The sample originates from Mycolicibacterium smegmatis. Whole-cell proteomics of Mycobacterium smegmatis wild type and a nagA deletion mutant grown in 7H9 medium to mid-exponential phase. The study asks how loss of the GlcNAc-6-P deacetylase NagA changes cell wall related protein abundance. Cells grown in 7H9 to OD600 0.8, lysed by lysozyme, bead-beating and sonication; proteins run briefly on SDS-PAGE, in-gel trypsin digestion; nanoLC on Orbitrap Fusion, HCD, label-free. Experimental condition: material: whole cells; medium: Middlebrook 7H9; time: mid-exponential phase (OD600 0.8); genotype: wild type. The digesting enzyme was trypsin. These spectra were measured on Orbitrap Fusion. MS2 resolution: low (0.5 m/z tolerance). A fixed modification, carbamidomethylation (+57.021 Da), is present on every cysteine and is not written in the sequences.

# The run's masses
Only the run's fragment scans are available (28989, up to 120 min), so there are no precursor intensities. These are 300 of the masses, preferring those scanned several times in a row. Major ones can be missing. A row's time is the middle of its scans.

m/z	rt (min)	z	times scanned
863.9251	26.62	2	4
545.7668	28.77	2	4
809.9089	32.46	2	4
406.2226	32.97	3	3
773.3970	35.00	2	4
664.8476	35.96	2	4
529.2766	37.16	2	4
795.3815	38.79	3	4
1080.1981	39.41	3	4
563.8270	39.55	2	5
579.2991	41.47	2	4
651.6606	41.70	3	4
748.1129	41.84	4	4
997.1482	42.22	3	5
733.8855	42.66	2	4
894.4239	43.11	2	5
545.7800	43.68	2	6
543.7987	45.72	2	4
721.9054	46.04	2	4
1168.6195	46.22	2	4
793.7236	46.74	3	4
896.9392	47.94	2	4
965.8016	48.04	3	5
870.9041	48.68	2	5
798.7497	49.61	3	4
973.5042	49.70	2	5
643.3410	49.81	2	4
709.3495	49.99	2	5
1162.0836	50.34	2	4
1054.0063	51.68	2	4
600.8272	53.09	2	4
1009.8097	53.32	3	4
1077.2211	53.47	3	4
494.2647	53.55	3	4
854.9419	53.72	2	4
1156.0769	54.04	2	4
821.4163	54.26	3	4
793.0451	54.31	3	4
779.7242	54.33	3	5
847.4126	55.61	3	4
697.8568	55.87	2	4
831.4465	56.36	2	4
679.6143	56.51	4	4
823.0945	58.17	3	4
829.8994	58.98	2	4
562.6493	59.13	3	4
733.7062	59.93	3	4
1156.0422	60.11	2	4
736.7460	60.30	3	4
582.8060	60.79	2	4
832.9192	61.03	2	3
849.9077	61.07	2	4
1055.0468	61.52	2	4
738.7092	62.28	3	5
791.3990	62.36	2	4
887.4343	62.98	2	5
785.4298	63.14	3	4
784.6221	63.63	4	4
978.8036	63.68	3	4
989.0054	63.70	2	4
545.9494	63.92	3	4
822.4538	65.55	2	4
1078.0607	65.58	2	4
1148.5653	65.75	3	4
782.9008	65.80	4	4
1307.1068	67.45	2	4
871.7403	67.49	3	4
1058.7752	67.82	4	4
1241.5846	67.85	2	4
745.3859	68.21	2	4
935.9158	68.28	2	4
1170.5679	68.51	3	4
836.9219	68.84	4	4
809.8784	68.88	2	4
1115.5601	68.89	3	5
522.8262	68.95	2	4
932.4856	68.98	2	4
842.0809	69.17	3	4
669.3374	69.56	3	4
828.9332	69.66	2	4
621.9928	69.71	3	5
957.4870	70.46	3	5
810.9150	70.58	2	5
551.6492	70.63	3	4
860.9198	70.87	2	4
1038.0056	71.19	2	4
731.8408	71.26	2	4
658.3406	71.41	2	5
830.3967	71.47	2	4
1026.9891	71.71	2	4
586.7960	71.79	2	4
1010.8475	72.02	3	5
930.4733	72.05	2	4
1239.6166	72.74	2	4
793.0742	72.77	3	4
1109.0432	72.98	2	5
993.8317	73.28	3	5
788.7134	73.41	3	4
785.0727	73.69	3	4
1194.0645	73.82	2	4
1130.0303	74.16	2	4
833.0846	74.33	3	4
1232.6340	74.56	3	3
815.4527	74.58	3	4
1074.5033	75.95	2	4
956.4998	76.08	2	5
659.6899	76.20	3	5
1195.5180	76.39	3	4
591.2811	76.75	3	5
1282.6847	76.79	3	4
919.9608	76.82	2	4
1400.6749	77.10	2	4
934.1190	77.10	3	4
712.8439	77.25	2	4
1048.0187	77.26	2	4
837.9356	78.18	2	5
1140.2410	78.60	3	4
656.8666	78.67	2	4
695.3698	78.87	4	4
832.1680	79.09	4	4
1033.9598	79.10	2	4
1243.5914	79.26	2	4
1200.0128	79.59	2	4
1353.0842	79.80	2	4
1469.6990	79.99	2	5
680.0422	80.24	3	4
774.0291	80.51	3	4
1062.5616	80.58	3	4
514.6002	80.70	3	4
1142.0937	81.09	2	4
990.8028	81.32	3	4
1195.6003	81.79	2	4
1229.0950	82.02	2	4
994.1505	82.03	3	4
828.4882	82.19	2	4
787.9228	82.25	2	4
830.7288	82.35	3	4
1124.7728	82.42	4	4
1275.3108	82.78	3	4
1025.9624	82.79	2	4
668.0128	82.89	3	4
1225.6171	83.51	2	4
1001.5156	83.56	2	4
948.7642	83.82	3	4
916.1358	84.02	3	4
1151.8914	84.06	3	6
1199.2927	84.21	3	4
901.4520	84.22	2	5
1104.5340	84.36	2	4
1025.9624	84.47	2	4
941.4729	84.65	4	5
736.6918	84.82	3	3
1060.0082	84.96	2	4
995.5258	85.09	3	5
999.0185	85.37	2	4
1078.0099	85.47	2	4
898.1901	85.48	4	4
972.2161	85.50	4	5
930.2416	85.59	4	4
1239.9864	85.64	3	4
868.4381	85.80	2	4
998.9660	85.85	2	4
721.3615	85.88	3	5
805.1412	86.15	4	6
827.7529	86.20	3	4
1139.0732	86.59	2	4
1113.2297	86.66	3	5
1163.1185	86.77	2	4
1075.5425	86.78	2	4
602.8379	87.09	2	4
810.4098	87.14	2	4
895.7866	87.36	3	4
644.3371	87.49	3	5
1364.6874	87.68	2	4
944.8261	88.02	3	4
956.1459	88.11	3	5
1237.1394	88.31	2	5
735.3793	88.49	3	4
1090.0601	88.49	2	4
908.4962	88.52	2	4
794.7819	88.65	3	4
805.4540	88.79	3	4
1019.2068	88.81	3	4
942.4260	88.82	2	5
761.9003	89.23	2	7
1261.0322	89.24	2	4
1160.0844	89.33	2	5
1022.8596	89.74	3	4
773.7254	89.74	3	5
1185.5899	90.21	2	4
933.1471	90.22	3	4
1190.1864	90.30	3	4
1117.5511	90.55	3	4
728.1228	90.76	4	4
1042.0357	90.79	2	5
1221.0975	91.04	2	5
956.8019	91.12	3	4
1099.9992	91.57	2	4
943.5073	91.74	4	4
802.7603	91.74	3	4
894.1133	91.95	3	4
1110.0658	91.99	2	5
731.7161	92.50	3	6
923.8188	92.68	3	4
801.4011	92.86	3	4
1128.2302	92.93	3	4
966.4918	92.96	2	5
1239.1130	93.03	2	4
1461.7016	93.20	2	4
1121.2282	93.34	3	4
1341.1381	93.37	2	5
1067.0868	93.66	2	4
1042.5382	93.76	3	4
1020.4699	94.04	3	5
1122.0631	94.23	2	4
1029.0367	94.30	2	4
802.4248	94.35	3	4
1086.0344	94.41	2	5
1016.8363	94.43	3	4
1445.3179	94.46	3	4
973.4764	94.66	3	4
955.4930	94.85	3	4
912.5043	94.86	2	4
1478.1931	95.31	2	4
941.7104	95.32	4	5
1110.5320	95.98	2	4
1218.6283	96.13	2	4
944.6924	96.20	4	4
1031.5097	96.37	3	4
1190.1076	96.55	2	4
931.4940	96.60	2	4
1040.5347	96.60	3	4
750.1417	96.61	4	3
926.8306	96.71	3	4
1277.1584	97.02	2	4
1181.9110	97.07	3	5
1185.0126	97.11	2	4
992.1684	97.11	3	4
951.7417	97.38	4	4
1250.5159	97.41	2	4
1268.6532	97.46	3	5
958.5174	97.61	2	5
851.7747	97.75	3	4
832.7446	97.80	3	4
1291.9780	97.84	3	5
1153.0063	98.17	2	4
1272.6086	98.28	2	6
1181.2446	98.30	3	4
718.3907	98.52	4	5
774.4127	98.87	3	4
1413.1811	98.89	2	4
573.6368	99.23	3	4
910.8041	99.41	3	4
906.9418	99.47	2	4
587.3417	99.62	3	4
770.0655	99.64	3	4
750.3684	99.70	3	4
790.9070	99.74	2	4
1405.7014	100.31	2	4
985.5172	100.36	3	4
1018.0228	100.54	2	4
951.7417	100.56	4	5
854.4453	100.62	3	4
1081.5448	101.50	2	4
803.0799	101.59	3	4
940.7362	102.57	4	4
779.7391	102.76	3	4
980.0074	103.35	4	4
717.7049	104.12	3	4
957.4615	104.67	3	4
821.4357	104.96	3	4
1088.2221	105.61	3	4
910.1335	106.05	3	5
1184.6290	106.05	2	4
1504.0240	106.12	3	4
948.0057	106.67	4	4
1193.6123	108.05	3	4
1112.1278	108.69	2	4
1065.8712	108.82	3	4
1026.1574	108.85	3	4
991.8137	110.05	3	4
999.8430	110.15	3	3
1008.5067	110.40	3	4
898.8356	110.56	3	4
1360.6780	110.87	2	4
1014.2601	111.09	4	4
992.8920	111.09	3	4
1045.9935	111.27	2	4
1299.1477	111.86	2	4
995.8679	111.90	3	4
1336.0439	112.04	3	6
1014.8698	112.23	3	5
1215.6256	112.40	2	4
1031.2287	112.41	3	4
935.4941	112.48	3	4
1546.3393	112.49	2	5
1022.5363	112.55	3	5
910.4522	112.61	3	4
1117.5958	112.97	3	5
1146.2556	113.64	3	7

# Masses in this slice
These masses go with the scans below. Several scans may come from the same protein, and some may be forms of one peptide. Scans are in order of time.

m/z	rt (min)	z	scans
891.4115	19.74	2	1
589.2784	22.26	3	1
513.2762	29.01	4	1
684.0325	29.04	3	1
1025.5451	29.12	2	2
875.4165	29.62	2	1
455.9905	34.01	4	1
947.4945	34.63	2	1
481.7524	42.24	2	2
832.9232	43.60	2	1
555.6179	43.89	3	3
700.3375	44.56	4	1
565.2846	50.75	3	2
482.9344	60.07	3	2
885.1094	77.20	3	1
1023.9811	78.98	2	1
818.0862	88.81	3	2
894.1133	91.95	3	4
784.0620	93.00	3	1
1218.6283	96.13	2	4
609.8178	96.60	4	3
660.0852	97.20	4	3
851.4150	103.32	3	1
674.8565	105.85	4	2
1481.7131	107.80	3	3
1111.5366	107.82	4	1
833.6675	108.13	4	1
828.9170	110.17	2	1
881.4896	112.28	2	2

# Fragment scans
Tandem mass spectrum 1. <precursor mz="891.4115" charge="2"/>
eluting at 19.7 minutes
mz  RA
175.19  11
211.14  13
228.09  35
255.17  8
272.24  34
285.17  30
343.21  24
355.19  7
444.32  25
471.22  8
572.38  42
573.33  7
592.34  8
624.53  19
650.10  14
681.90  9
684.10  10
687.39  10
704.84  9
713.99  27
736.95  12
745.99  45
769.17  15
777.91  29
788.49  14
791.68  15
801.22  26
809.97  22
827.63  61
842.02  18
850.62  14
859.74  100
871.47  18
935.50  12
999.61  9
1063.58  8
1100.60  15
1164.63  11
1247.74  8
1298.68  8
Assignments:
175.19	y1 +R
272.24	y2 +P
343.21	y3 +A
444.32	y4 +T
572.38	y5 +K
687.39	y6 +D
788.49	y7 +T
935.50	y8 +M[Oxidation]
1063.58	y9 +Q
1164.63	y10 +T
713.99	y12++ +DM[Oxidation]
777.91	y14++ +GA
842.02	y15++ +Q
228.09	b2 +VQ
285.17	b3 +G
471.22	b5 +AD
255.17	y2-NH3
704.84	y12-H2O++
211.14	b2-NH3
573.33	y5 iso1
Proposed peptide: VQGADM[Oxidation]TQM[Oxidation]TDKTAPR, very high, 99%

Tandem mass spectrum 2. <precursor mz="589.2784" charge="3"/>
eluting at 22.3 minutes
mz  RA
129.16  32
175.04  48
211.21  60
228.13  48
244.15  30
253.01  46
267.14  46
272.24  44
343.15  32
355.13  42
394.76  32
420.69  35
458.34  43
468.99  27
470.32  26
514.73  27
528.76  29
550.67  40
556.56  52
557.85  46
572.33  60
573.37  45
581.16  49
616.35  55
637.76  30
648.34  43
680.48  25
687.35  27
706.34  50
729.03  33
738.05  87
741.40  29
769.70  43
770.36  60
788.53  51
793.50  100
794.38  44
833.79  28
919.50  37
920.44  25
Compared with scan 1, the neutral mass is about 16.00 Da lighter. Recurring here: scan 1's b2, y1, y2, y3, y5, y6 and y7. Moved by the same mass, divided by the ion's charge: that scan's y8 to 919.50, y14++ to 769.70, y15++ to 833.79.
Assignments:
175.04	y1 +R
272.24	y2 +P
343.15	y3 +A
572.33	y5 +KT
687.35	y6 +D
788.53	y7 +T
394.76	y7++
919.50	y8 +M
648.34	y11++ +M[Oxidation]TQ
741.40	y13++ +AD
769.70	y14++ +G
833.79	y15++ +Q
556.56	y15+++
228.13	b2 +VQ
267.14	b3-H2O
920.44	y8 iso1
Proposed peptide: VQGADM[Oxidation]TQMTDKTAPR, high, 90%; alternatively VQGADMTQM[Oxidation]TDKTAPR, very low, 10%

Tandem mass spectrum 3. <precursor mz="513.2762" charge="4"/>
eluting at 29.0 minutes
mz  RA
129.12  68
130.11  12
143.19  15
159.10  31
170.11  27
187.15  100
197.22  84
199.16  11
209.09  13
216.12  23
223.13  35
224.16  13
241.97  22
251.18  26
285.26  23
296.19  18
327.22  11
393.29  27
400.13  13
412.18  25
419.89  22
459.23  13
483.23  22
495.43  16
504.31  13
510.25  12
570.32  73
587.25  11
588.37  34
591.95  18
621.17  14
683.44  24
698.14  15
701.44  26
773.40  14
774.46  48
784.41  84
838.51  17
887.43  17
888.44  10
Assignments:
459.23	y4
588.37	y5 +E
701.44	y6 +I
838.51	y7 +H
419.89	y7++
591.95	y10++ +GTW
698.14	y12++ +PD
400.13	b4
285.26	y2-H2O
683.44	y6-H2O
510.25	b5-H2O
159.10	imm W
Proposed peptide: TKAVQQPDGTWHIEGVKR, high, 90%

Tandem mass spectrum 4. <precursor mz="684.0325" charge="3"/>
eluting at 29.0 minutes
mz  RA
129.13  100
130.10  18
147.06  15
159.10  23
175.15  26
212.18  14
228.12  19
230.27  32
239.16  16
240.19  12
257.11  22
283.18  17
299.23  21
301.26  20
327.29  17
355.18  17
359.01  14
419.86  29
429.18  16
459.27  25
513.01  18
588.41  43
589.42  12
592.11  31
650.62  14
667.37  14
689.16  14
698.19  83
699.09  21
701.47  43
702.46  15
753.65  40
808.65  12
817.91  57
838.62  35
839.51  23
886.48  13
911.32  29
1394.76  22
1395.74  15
The same neutral mass as scan 3, at another charge and at about the same time. The peaks in common include that scan's y4, y5, y6, y7, y7++, y10++ and y12++.
Assignments:
175.15	y1 +R
459.27	y4 +GVK
588.41	y5 +E
701.47	y6 +I
838.62	y7 +H
419.86	y7++
513.01	y8++ +W
592.11	y10++ +GT
1394.76	y12 +PD
698.19	y12++
911.32	y16++
650.62	y17+++ +K
230.27	b2 +TK
301.26	b3 +A
689.16	y12-H2O++
212.18	b2-H2O
283.18	b3-H2O
753.65	b7 or y13-NH3++
159.10	imm W
589.42	y5 iso1
702.46	y6 iso1
839.51	y7 iso1
1395.74	y12 iso1
Proposed peptide: TKAVQQPDGTWHIEGVKR, very high, 99%

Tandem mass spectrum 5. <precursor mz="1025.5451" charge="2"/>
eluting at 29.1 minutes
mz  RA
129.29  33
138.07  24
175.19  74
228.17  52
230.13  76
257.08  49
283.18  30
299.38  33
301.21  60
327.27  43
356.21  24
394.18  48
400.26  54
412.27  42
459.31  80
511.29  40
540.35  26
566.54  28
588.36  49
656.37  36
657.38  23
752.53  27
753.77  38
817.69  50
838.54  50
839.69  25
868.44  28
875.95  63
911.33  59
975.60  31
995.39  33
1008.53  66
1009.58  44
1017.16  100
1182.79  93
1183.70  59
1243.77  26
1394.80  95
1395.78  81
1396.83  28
Same neutral mass as scan 4, at another charge and at about the same time. Recurring here: scan 4's b2, b3, y1, y4, y5, y7, y12 and y16++.
Assignments:
175.19	y1 +R
459.31	y4 +GVK
588.36	y5 +E
838.54	y7 +HI
1182.79	y10 +GTW
1394.80	y12 +PD
875.95	y15++ +VQQ
911.33	y16++ +A
230.13	b2 +TK
301.21	b3 +A
400.26	b4 +V
656.37	b6 +QQ
868.44	b8 +PD
283.18	b3-H2O
511.29	b5-NH3
1008.53	b10-H2O
839.69	y7 iso1
1009.58	b10-H2O iso1
1183.70	y10 iso1
1395.78	y12 iso1
Proposed peptide: TKAVQQPDGTWHIEGVKR, very high, 99%

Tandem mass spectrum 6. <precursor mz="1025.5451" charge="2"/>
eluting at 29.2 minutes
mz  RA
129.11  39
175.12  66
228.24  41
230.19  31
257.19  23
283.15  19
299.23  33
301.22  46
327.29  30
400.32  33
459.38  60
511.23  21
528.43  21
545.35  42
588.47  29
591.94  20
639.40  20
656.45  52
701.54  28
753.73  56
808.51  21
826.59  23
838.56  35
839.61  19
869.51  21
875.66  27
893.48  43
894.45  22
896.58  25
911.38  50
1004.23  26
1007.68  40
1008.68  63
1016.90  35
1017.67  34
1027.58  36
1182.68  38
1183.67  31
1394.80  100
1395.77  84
Same precursor as scan 5 and at about the same time. Shared peaks include scan 5's y1, y4, y5, y7, y10, y12, y15++ and y16++.
Assignments:
175.12	y1 +R
459.38	y4 +GVK
588.47	y5 +E
701.54	y6 +I
838.56	y7 +H
1182.68	y10 +GTW
591.94	y10++
1394.80	y12 +PD
875.66	y15++ +VQQ
911.38	y16++ +A
230.19	b2 +TK
301.22	b3 +A
400.32	b4 +V
528.43	b5 +Q
656.45	b6 +Q
283.15	b3-H2O
511.23	b5-NH3
639.40	b6-NH3
1016.90	precursor-H2O++
839.61	y7 iso1
1183.67	y10 iso1
1395.77	y12 iso1
Proposed peptide: TKAVQQPDGTWHIEGVKR, very high, 99%

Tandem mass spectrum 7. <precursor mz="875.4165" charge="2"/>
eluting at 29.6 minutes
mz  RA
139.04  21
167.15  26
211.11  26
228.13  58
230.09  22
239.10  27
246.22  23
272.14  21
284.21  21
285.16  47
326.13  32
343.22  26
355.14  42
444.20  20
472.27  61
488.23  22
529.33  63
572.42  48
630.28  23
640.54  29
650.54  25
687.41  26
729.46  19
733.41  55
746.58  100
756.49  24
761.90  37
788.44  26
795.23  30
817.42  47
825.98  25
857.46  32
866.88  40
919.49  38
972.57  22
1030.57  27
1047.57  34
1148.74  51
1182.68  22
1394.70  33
Relative to scan 2, this peptide measures about 15.99 Da lighter. Recurring here: scan 2's b2, y2, y3, y5, y6, y7 and y8. Shifted by that mass, divided by the ion's charge: scan 2's y11++ to 640.54, y13++ to 733.41, y14++ to 761.90, y15++ to 825.98.
Assignments:
272.14	y2 +PR
343.22	y3 +A
444.20	y4 +T
572.42	y5 +K
687.41	y6 +D
788.44	y7 +T
919.49	y8 +M
1047.57	y9 +Q
1148.74	y10 +T
640.54	y11++ +M
1394.70	y12 +D
733.41	y13++ +A
761.90	y14++ +G
825.98	y15++ +Q
228.13	b2 +VQ
285.16	b3 +G
1030.57	y9-NH3
211.11	b2-NH3
Proposed peptide: VQGADMTQMTDKTAPR, very high, 99%

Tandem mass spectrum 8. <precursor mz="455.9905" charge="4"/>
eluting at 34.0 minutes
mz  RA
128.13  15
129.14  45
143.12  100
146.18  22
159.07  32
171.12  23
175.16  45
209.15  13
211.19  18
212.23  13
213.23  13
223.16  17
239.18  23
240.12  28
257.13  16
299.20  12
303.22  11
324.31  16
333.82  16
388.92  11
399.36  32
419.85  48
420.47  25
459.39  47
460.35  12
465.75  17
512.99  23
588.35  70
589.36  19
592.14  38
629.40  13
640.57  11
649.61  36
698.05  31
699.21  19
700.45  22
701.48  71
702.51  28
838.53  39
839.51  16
Compared with scan 5, this peptide measures about 229.14 Da lighter. Shared peaks include that scan's y1, y4, y5 and y7. Shifted by that mass: scan 5's b4 to 171.12 (b2 here).
Assignments:
175.16	y1 +R
303.22	y2 +K
459.39	y4 +GV
588.35	y5 +E
701.48	y6 +I
838.53	y7 +H
419.85	y7++
512.99	y8++ +W
592.14	y10++ +GT
649.61	y11++ +D
698.05	y12++ +P
465.75	y12+++
171.12	b2 +AV
299.20	b3 +Q
399.36	b8++
143.12	a2
159.07	imm W
460.35	y4 iso1
589.36	y5 iso1
702.51	y6 iso1
839.51	y7 iso1
Proposed peptide: AVQQPDGTWHIEGVKR, very high, 99%

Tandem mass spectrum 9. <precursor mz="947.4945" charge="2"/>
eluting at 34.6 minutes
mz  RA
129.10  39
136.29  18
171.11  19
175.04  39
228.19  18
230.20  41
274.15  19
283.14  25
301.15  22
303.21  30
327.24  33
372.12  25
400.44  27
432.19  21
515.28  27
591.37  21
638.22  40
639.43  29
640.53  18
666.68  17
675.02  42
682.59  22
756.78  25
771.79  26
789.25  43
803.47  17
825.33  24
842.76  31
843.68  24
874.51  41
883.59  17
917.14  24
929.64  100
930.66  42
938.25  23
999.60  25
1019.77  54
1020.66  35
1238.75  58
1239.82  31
Compared with scan 5, this peptide measures about 156.10 Da lighter. Recurring here: that scan's b2, b3 and b4. Shifted by that mass: scan 5's y4 to 303.21 (y3 here), y5 to 432.19 (y4 here), y7 to 682.59 (y6 here), y12 to 1238.75 (y11 here).
Assignments:
303.21	y3 +GVK
432.19	y4 +E
682.59	y6 +HI
1238.75	y11
230.20	b2 +TK
301.15	b3 +A
400.44	b4 +V
825.33	b15++
874.51	b16++ +V
129.10	y1-H2O
228.19	y2-H2O
283.14	b3-H2O
1239.82	y11 iso1
Proposed peptide: TKAVQQPDGTWHIEGVK, very high, 99%

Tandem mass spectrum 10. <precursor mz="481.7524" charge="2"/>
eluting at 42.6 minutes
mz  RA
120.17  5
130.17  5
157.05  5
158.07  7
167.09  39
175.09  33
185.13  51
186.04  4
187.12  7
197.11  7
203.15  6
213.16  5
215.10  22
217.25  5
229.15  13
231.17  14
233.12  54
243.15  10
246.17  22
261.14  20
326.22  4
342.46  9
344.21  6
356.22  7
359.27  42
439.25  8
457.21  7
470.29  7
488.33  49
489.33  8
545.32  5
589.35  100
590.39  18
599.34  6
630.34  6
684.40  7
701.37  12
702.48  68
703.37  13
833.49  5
Assignments:
175.09	y1 +R
246.17	y2 +A
359.27	y3 +I
488.33	y4 +E
589.35	y5 +T
702.48	y6 +L
833.49	y7 +M
261.14	b2 +EM
157.05	y1-H2O
158.07	y1-NH3
229.15	y2-NH3
470.29	y4-H2O
684.40	y6-H2O
243.15	b2-H2O
356.22	b3-H2O
457.21	b4-H2O
233.12	a2
489.33	y4 iso1
590.39	y5 iso1
703.37	y6 iso1
Proposed peptide: EMLTEIAR, very high, 99%

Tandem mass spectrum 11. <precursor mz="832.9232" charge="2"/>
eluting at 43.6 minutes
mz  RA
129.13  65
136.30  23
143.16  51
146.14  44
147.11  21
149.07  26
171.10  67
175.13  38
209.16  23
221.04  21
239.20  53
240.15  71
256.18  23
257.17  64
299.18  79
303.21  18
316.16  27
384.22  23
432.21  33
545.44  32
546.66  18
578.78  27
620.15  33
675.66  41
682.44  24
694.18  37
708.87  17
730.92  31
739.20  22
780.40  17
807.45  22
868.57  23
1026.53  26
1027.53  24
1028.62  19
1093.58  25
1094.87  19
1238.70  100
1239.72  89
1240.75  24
Against scan 8, this peptide measures about 156.10 Da lighter. Shared peaks include scan 8's b2 and b3. Moved by the same mass: scan 8's y2 to 147.11 (y1 here), y4 to 303.21 (y3 here), y5 to 432.21 (y4 here), y6 to 545.44 (y5 here), y7 to 682.44 (y6 here).
Assignments:
147.11	y1 +K
303.21	y3 +GV
432.21	y4 +E
545.44	y5 +I
682.44	y6 +H
868.57	y7 +W
1026.53	y9 +GT
1238.70	y11 +PD
620.15	y11++
171.10	b2 +AV
299.18	b3 +Q
129.13	y1-H2O
780.40	b8-NH3
143.16	a2
1239.72	y11 iso1
Proposed peptide: AVQQPDGTWHIEGVK, very high, 99%

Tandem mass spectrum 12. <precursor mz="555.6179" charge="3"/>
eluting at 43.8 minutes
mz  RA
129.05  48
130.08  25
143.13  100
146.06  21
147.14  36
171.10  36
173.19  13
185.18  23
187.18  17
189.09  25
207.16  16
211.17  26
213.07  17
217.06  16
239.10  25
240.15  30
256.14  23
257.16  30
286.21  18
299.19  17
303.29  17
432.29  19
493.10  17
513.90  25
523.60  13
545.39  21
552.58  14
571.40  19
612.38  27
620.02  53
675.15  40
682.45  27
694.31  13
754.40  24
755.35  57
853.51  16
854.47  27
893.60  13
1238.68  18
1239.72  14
The same neutral mass as scan 11, at another charge and at about the same time. Recurring here: scan 11's b3, y1, y3, y4, y5, y6, y11 and y11++.
Assignments:
147.14	y1 +K
303.29	y3 +GV
432.29	y4 +E
545.39	y5 +I
682.45	y6 +H
513.90	y9++ +GTW
571.40	y10++ +D
1238.68	y11 +P
620.02	y11++
171.10	b2 +AV
299.19	b3 +Q
129.05	y1-H2O
286.21	y3-NH3
143.13	a2
1239.72	y11 iso1
Proposed peptide: AVQQPDGTWHIEGVK, very high, 99%

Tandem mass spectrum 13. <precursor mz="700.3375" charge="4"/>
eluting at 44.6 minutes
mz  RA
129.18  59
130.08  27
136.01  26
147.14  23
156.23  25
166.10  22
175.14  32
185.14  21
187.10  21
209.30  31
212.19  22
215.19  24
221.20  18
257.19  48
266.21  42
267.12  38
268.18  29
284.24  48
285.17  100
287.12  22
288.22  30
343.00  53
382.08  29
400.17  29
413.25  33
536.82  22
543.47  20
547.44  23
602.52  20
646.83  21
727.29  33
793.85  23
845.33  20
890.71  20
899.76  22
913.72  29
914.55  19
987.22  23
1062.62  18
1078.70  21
Assignments:
147.14	y1 +K
284.24	y2 +H
413.25	y3 +E
727.29	y6 +TNV
536.82	y9++ +VFV
793.85	y14++
285.17	b2 +FH
343.00	b5++ +FDH
913.72	b16++
987.22	b17++ +F
129.18	y1-H2O
266.21	y2-H2O
257.19	a2
Proposed peptide: FHFDHETGEIGERNGVFVTNVEHK, very high, 99%

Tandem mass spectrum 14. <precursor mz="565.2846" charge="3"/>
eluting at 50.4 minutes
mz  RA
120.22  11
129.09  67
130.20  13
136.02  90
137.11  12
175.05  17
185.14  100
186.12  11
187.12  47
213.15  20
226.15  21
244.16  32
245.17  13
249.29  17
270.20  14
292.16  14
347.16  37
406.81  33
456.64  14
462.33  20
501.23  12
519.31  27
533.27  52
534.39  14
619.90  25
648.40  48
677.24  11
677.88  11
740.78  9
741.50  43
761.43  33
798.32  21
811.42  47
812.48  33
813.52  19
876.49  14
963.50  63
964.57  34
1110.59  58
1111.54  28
Assignments:
175.05	y1 +R
347.16	y3 +TA
462.33	y4 +D
533.27	y5 +A
648.40	y6 +D
761.43	y7 +L
876.49	y8 +D
963.50	y9 +S
1110.59	y10 +F
619.90	y11++ +K
677.24	y12++ +D
741.50	y14++ +GA
798.32	y15++ +L
213.15	b2 +VL
270.20	b3 +G
185.14	a2
120.22	imm F
534.39	y5 iso1
964.57	y9 iso1
1111.54	y10 iso1
Proposed peptide: VLGADKFSDLDADTAR, very high, 99%

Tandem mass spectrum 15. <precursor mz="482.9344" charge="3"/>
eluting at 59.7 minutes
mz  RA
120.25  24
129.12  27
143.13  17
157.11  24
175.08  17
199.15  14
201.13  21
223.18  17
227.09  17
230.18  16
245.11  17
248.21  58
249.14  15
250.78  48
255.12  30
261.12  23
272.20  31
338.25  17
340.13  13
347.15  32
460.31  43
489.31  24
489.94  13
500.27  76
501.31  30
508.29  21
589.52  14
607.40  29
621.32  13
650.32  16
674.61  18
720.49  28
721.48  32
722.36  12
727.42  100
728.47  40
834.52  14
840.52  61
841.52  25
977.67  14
Assignments:
175.08	y1 +R
272.20	y2 +P
500.27	y4 +PM
250.78	y4++
727.42	y7 +GGI
840.52	y8 +L
977.67	y9 +H
489.31	y9++
589.52	y11++ +AE
674.61	y13++ +GL
157.11	b2 +VG
607.40	b6
720.49	b7 +L
834.52	b9 +GG
255.12	y2-NH3
129.12	a2
501.31	y4 iso1
728.47	y7 iso1
841.52	y8 iso1
Proposed peptide: VGLAEHLGGIPMPR, very high, 99%

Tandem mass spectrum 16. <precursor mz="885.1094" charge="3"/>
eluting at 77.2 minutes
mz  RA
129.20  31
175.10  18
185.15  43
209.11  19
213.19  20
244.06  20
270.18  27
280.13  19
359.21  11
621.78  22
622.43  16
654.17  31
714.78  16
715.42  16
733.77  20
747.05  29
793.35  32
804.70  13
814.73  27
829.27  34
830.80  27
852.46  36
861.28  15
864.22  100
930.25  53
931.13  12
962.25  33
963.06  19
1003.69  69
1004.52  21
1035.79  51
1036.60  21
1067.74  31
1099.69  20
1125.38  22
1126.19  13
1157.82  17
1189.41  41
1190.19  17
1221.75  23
Against scan 14, the neutral mass is about 959.47 Da heavier. Recurring here: scan 14's b2, b3 and y1. Shifted by that mass, divided by the ion's charge: that scan's y11++ to 1099.69 (y19++ here).
Assignments:
175.10	y1 +R
359.21	y3 +IA
654.17	y11++
747.05	y13++ +AD
804.70	y14++ +D
861.28	y15++ +L
962.25	y17++ +SD
1035.79	y18++ +F
1099.69	y19++ +K
733.77	y19+++
814.73	y22+++ +GAD
213.19	b2 +VL
270.18	b3 +G
185.15	a2
Proposed peptide: VLGADKFSDLDADTAREM[Oxidation]LTEIAR, high, 90%

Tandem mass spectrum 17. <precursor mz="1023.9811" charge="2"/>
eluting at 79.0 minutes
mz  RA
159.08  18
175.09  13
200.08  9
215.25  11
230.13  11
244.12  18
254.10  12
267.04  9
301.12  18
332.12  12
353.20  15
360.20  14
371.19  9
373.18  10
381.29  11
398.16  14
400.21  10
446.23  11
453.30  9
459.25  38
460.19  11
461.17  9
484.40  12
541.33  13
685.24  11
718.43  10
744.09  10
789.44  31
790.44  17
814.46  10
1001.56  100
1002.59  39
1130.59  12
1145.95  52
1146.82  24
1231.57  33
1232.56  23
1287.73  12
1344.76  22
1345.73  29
Assignments:
175.09	y1 +R
360.20	y4 +GAG
459.25	y5 +V
718.43	y8 +GSD
789.44	y9 +A
1001.56	y11 +PD
1130.59	y12 +E
1231.57	y13 +T
1344.76	y14 +L
244.12	b2 +GW
301.12	b3 +G
685.24	b7-H2O
159.08	imm W
460.19	y5 iso1
790.44	y9 iso1
1002.59	y11 iso1
1232.56	y13 iso1
Proposed peptide: GWGATMVLTEPDAGSDVGAGR, very high, 99%

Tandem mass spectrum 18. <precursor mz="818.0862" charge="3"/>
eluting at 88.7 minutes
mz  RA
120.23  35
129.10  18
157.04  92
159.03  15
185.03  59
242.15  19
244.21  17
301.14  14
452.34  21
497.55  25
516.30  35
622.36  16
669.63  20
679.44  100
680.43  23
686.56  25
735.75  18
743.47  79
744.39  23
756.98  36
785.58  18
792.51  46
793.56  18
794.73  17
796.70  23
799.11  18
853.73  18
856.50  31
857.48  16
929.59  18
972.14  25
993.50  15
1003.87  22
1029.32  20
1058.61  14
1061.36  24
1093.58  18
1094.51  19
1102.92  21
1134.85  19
Assignments:
516.30	y4
686.56	y6 +GI
743.47	y7 +G
856.50	y8 +L
993.50	y9 +H
497.55	y9++
853.73	y16++
1003.87	y19++ +GGW
669.63	y19+++
1061.36	y20++ +D
1134.85	y21++ +F
756.98	y21+++
185.03	b2 +AL
799.11	b15++
157.04	a2 or y1-H2O
120.23	imm F
159.03	imm W
744.39	y7 iso1
857.48	y8 iso1
Proposed peptide: ALFDGGWDKVGLAEHLGGIPM[Oxidation]PR, high, 90%

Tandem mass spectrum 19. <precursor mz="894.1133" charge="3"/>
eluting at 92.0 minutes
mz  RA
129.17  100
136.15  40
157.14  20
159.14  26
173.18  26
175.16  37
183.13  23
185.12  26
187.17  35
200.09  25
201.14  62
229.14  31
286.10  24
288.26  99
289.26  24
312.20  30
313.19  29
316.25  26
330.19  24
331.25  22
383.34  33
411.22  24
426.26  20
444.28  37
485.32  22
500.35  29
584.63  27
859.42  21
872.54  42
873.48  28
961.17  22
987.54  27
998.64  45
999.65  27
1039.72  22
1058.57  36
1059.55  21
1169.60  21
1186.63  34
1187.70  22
Assignments:
859.42	y6
987.54	y7 +Q
1058.57	y8 +A
1186.63	y9 +Q
444.28	b4
129.17	y1-H2O
286.10	y2-NH3
1169.60	y9-NH3
185.12	b2-H2O
426.26	b4-H2O
175.16	a2
136.15	imm Y
1059.55	y8 iso1
1187.70	y9 iso1
Proposed peptide: DSKIDSLYEGTTAIQAQDFFFRK, high, 90%

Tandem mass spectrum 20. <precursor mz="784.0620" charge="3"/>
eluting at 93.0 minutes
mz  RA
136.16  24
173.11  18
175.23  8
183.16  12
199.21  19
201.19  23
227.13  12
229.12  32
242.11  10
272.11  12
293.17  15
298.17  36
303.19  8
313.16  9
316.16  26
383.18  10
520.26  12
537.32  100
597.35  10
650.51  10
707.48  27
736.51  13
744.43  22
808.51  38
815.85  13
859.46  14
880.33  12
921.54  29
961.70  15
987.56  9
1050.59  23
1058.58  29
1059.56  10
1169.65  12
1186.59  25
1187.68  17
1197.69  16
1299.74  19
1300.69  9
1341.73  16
Compared with scan 19, this peptide measures about 330.15 Da lighter. Shared peaks include that scan's y6, y7, y8 and y9.
Assignments:
303.19	y2 +RK
597.35	y4 +FF
744.43	y5 +F
859.46	y6 +D
987.56	y7 +Q
1058.58	y8 +A
1186.59	y9 +Q
1299.74	y10 +I
650.51	y10++
736.51	y12++ +TA
815.85	y14++ +GT
880.33	y15++ +E
961.70	y16++ +Y
229.12	b2 +ID
316.16	b3 +S
1169.65	y9-NH3
298.17	b3-H2O
201.19	a2
136.16	imm Y
1059.56	y8 iso1
1187.68	y9 iso1
1300.69	y10 iso1
Proposed peptide: IDSLYEGTTAIQAQDFFFRK, very high, 99%

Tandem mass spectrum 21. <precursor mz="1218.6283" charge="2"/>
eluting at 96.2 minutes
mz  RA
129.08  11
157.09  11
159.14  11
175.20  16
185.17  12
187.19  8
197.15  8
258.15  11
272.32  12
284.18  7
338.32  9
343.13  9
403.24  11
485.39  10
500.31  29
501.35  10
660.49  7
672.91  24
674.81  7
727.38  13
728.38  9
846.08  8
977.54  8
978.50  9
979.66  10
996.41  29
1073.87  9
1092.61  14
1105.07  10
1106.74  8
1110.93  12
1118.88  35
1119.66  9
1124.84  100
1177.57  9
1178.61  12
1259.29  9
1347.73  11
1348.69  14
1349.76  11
Against scan 18, this peptide measures about 15.99 Da lighter. Recurring here: that scan's b2. Moved by the same mass: that scan's y4 to 500.31, y7 to 727.38, y9 to 977.54.
Assignments:
175.20	y1 +R
272.32	y2 +P
403.24	y3 +M
500.31	y4 +P
727.38	y7 +GGI
977.54	y9 +HL
1106.74	y10 +E
1177.57	y11 +A
1347.73	y13 +GL
674.81	y13++
185.17	b2 +AL
157.09	y1-H2O or a2
159.14	imm W
501.35	y4 iso1
Proposed peptide: ALFDGGWDKVGLAEHLGGIPMPR, high, 90%

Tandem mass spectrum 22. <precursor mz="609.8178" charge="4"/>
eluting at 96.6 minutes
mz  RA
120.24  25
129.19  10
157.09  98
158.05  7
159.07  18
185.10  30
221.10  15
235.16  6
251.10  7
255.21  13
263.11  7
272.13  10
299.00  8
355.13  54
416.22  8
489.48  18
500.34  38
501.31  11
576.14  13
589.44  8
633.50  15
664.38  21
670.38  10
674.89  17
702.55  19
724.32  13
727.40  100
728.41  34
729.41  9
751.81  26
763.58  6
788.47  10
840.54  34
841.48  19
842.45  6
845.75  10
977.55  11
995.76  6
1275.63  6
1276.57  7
The same neutral mass as scan 21, at another charge and at about the same time. Recurring here: scan 21's b2, y2, y4, y7 and y9.
Assignments:
272.13	y2 +PR
500.34	y4 +PM
251.10	y4++
670.38	y6 +GI
727.40	y7 +G
840.54	y8 +L
977.55	y9 +H
489.48	y9++
589.44	y11++ +AE
724.32	y14++ +VGL
845.75	y16++ +DK
995.76	y19++ +GGW
664.38	y19+++
702.55	y20+++ +D
751.81	y21+++ +F
185.10	b2 +AL
255.21	y2-NH3
157.09	y1-H2O or a2
120.24	imm F
159.07	imm W
501.31	y4 iso1
728.41	y7 iso1
841.48	y8 iso1
Proposed peptide: ALFDGGWDKVGLAEHLGGIPMPR, very high, 99%

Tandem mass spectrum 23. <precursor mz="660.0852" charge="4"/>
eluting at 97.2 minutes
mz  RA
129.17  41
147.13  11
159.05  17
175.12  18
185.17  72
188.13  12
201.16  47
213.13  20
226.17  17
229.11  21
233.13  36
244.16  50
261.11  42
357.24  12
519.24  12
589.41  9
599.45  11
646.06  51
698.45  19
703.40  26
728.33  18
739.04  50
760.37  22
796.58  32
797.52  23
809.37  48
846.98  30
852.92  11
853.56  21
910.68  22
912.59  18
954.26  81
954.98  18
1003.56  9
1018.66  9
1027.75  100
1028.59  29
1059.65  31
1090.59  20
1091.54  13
Compared with scan 16, the neutral mass is about 15.99 Da lighter. The peaks in common include that scan's b2 and y1. Moved by the same mass, divided by the ion's charge: scan 16's y13++ to 739.04, y14++ to 796.58, y15++ to 852.92, y17++ to 954.26, y18++ to 1027.75.
Assignments:
175.12	y1 +R
589.41	y5
739.04	y13++
796.58	y14++ +D
852.92	y15++ +L
910.68	y16++ +D
954.26	y17++ +S
1027.75	y18++ +F
728.33	y19+++ +K
809.37	y22+++ +GAD
846.98	y23+++ +L
213.13	b2 +VL
185.17	a2
646.06	y11++ or b18+++
703.40	y12++ or a7
1018.66	y18-H2O++ or a10
Proposed peptide: VLGADKFSDLDADTAREMLTEIAR, very high, 99%

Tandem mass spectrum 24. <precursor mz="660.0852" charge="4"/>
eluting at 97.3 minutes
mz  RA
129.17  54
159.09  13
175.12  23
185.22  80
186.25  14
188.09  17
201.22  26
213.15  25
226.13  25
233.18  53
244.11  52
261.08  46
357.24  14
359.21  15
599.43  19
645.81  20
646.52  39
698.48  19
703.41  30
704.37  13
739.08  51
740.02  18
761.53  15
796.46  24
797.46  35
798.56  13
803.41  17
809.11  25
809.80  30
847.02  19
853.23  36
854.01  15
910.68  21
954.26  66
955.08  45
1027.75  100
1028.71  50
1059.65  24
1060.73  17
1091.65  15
The same precursor as scan 23 and at about the same time. Recurring here: that scan's y13++, y14++, y15++, y16++, y17++, y18++, y22+++ and y23+++.
Assignments:
175.12	y1 +R
359.21	y3 +IA
645.81	y11++
739.08	y13++ +AD
796.46	y14++ +D
853.23	y15++ +L
910.68	y16++ +D
954.26	y17++ +S
1027.75	y18++ +F
1091.65	y19++ +K
809.11	y22+++ +GAD
847.02	y23+++ +L
213.15	b2 +VL
185.22	a2
703.41	y12++ or a7
Proposed peptide: VLGADKFSDLDADTAREMLTEIAR, very high, 99%

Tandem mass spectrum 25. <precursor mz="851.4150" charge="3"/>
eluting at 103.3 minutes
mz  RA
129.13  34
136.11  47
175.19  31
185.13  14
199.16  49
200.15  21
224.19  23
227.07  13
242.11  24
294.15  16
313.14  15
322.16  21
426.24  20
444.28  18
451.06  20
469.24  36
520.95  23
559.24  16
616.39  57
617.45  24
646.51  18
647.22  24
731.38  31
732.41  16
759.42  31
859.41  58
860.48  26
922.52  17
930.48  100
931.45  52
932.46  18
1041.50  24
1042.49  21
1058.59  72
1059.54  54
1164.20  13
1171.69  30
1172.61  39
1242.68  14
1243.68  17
Against scan 19, this peptide measures about 128.09 Da lighter. Shared peaks include that scan's b4. Shifted by that mass: that scan's y6 to 731.38 (y5 here), y7 to 859.41 (y6 here), y8 to 930.48 (y7 here), y9 to 1058.59 (y8 here).
Assignments:
175.19	y1 +R
322.16	y2 +F
469.24	y3 +F
616.39	y4 +F
731.38	y5 +D
859.41	y6 +Q
930.48	y7 +A
1058.59	y8 +Q
1171.69	y9 +I
1242.68	y10 +A
444.28	b4
559.24	b5 +D
759.42	b7 +SL
922.52	b8 +Y
1041.50	y8-NH3
185.13	b2-H2O
313.14	b3-H2O
426.24	b4-H2O
136.11	imm Y
617.45	y4 iso1
732.41	y5 iso1
860.48	y6 iso1
931.45	y7 iso1
1059.54	y8 iso1
Proposed peptide: DSKIDSLYEGTTAIQAQDFFFR, very high, 99%

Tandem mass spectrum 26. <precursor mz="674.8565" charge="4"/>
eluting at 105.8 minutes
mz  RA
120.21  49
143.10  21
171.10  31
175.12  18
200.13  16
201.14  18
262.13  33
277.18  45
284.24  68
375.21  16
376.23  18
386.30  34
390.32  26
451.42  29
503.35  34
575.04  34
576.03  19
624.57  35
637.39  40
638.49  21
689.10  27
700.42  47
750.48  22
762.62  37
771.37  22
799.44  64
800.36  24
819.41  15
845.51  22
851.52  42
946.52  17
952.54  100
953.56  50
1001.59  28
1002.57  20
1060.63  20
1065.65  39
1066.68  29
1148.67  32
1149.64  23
Assignments:
262.13	y2 +DK
390.32	y4 +GA
503.35	y5 +L
845.51	y8 +DKV
1001.59	y10 +GV
1148.67	y11 +F
575.04	y11++
624.57	y12++ +V
689.10	y13++ +E
762.62	y14++ +F
819.41	y15++ +L
700.42	b6
799.44	b7 +V
946.52	b8 +F
1060.63	b9 +N
771.37	a7
120.21	imm F
800.36	b7 iso1
1002.57	y10 iso1
1149.64	y11 iso1
Proposed peptide: SNVRDQVFNLFEVFGVDKVLGADK, very high, 99%

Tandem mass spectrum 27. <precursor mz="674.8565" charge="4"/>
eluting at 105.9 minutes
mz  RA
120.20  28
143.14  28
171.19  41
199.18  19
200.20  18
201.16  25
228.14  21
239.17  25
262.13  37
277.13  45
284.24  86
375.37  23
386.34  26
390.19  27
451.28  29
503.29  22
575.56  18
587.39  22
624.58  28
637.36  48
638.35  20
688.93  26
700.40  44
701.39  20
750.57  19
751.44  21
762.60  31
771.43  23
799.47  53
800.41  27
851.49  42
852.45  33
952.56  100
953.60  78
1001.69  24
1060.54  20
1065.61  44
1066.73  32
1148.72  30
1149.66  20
The same precursor as scan 26 and at about the same time. Recurring here: that scan's y2, y4, y5, y10, y11, y12++, y13++ and y14++.
Assignments:
262.13	y2 +DK
390.19	y4 +GA
503.29	y5 +L
1001.69	y10
1148.72	y11 +F
624.58	y12++ +V
688.93	y13++ +E
762.60	y14++ +F
700.40	b6
799.47	b7 +V
1060.54	b9 +FN
587.39	b10++ +L
771.43	a7
120.20	imm F
701.39	b6 iso1
800.41	b7 iso1
1149.66	y11 iso1
Proposed peptide: SNVRDQVFNLFEVFGVDKVLGADK, high, 90%

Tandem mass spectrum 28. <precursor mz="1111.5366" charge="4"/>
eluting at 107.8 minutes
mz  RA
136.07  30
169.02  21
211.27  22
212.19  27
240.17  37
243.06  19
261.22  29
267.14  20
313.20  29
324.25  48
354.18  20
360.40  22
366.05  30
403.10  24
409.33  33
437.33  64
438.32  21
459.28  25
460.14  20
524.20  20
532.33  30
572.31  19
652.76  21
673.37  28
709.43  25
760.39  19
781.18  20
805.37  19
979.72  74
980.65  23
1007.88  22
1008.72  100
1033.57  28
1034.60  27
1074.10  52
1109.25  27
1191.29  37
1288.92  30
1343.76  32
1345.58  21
Assignments:
532.33	y4
324.25	y5++ +D
805.37	y7 +GT
1033.57	y9 +NN
1343.76	y11 +FY
979.72	y17++
1007.88	y18++ +G
1109.25	y20++ +AM
313.20	b3 +ALQ
1288.92	b11
1345.58	b12 +G
673.37	b12++
403.10	y3 or y7++
136.07	imm Y
Proposed peptide: ALQWALIEHILGANPAAYMYAMGPGMSEIFYNNGTDEQKK, high, 90%

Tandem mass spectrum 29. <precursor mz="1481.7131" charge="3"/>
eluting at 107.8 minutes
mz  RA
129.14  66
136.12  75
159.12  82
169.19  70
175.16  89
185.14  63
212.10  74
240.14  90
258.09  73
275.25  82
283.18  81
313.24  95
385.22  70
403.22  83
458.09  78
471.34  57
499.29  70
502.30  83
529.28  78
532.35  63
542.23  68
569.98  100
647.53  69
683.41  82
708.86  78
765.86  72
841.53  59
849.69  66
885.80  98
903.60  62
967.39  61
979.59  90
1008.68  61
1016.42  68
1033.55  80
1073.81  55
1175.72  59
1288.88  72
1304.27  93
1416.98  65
The same neutral mass as scan 28, in a different charge state and at about the same time. The peaks in common include scan 28's b3, b11, y4, y9 and y17++.
Assignments:
275.25	y2 +KK
403.22	y3 +Q
532.35	y4 +E
647.53	y5 +D
1033.55	y9
979.59	y17++
185.14	b2 +AL
313.24	b3 +Q
499.29	b4 +W
683.41	b6 +AL
1175.72	b10
1288.88	b11 +L
708.86	b13++ +GA
885.80	b17++
129.14	y1-H2O
136.12	imm Y
159.12	imm W
Proposed peptide: ALQWALIEHILGANPAAYMYAMGPGMSEIFYNNGTDEQKK, high, 90%

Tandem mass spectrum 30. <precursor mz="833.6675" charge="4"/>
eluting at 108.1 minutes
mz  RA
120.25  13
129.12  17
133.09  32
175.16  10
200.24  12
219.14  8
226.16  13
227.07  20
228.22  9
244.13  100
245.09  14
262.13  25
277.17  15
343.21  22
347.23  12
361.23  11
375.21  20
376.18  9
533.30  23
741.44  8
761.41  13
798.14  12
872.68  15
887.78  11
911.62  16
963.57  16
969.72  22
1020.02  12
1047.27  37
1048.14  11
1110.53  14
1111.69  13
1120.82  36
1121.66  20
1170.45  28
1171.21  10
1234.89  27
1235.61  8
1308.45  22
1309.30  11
Compared with scan 14, this peptide measures about 1637.81 Da heavier. The peaks in common include that scan's y1, y3, y5, y7, y9, y10 and y15++.
Assignments:
175.16	y1 +R
347.23	y3 +TA
533.30	y5 +AD
761.41	y7 +LD
963.57	y9 +SD
1110.53	y10 +F
798.14	y15++
911.62	y17++ +KV
1047.27	y20++ +GVD
1120.82	y21++ +F
1170.45	y22++ +V
1234.89	y23++ +E
1308.45	y24++ +F
872.68	y24+++
244.13	b2 +DQ
343.21	b3 +V
226.16	b2-H2O
227.07	b2-NH3
120.25	imm F
Proposed peptide: DQVFNLFEVFGVDKVLGADKFSDLDADTAR, very high, 99%

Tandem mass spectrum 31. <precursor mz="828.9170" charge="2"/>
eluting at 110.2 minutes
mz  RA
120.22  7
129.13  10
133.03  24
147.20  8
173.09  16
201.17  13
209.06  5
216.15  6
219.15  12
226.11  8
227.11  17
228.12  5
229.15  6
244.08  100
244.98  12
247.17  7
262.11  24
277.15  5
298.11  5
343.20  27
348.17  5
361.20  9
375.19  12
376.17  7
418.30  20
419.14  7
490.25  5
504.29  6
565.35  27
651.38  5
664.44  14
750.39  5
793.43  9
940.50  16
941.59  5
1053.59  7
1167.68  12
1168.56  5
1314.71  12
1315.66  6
Assignments:
147.20	y1 +K
262.11	y2 +D
361.20	y3 +V
418.30	y4 +G
565.35	y5 +F
664.44	y6 +V
793.43	y7 +E
940.50	y8 +F
1053.59	y9 +L
1167.68	y10 +N
1314.71	y11 +F
244.08	b2 +DQ
343.20	b3 +V
490.25	b4 +F
129.13	y1-H2O
226.11	b2-H2O
227.11	b2-NH3
216.15	a2
120.22	imm F
419.14	y4 iso1
941.59	y8 iso1
1168.56	y10 iso1
1315.66	y11 iso1
Proposed peptide: DQVFNLFEVFGVDK, very high, 99%

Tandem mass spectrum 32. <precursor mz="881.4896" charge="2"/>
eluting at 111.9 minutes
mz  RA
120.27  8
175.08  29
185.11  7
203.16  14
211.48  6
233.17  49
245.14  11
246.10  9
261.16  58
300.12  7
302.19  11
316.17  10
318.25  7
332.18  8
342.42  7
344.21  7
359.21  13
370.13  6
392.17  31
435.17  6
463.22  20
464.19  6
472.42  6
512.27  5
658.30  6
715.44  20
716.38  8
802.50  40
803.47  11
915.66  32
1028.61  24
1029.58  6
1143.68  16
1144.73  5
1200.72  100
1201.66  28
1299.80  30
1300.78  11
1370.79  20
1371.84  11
Assignments:
175.08	y1 +R
359.21	y3 +LA
472.42	y4 +L
658.30	y5 +W
715.44	y6 +G
802.50	y7 +S
915.66	y8 +L
1028.61	y9 +L
1143.68	y10 +D
1200.72	y11 +G
1299.80	y12 +V
1370.79	y13 +A
261.16	b2 +FL
392.17	b3 +M
463.22	b4 +A
233.17	a2
435.17	a4
464.19	b4 iso1
803.47	y7 iso1
1144.73	y10 iso1
1201.66	y11 iso1
1300.78	y12 iso1
1371.84	y13 iso1
Proposed peptide: FLMAVGDLLSGWLLAR, very high, 99%

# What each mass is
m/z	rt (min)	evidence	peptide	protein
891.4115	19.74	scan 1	VQGADM[Oxidation]TQM[Oxidation]TDKTAPR	fadE5
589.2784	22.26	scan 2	VQGADM[Oxidation]TQMTDKTAPR (site uncertain)	fadE5
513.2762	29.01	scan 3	TKAVQQPDGTWHIEGVKR	fadE5
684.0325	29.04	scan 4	TKAVQQPDGTWHIEGVKR	fadE5
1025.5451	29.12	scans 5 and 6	TKAVQQPDGTWHIEGVKR	fadE5
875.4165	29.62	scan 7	VQGADMTQMTDKTAPR	fadE5
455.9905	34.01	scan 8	AVQQPDGTWHIEGVKR	fadE5
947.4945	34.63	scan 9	TKAVQQPDGTWHIEGVK	fadE5
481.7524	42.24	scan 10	EMLTEIAR	fadE5
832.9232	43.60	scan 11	AVQQPDGTWHIEGVK	fadE5
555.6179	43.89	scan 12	AVQQPDGTWHIEGVK	fadE5
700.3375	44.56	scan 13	FHFDHETGEIGERNGVFVTNVEHK	fadE5
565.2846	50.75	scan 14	VLGADKFSDLDADTAR	fadE5
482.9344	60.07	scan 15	VGLAEHLGGIPMPR	fadE5
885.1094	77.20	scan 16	VLGADKFSDLDADTAREM[Oxidation]LTEIAR	fadE5
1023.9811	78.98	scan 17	GWGATMVLTEPDAGSDVGAGR	fadE5
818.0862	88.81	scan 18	ALFDGGWDKVGLAEHLGGIPM[Oxidation]PR	fadE5
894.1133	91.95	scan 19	DSKIDSLYEGTTAIQAQDFFFRK	fadE5
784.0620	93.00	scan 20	IDSLYEGTTAIQAQDFFFRK	fadE5
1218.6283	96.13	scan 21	ALFDGGWDKVGLAEHLGGIPMPR	fadE5
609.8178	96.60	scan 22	ALFDGGWDKVGLAEHLGGIPMPR	fadE5
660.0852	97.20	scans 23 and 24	VLGADKFSDLDADTAREMLTEIAR	fadE5
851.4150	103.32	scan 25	DSKIDSLYEGTTAIQAQDFFFR	fadE5
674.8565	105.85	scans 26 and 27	SNVRDQVFNLFEVFGVDKVLGADK	fadE5
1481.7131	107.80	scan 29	ALQWALIEHILGANPAAYMYAMGPGMSEIFYNNGTDEQKK	fadE5
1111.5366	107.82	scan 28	ALQWALIEHILGANPAAYMYAMGPGMSEIFYNNGTDEQKK	fadE5
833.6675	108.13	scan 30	DQVFNLFEVFGVDKVLGADKFSDLDADTAR	fadE5
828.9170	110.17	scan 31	DQVFNLFEVFGVDK	fadE5
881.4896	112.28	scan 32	FLMAVGDLLSGWLLAR	fadE5

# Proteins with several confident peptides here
- Scans 1, 2, 3, 4, 5, 6, 7, 8, 9, 10, 11, 12, 13, 14, 15, 16, 17, 18, 19, 20, 21, 22, 23, 24, 25, 26, 27, 28, 29, 30, 31 and 32: 20 peptides of Broad-specificity linear acyl-CoA dehydrogenase FadE5 (fadE5, Q3L887). These scans cover residues 6-47, 86-148, 157-195, 235-258, 327-342, 439-461 and 535-550 of its 611 residues.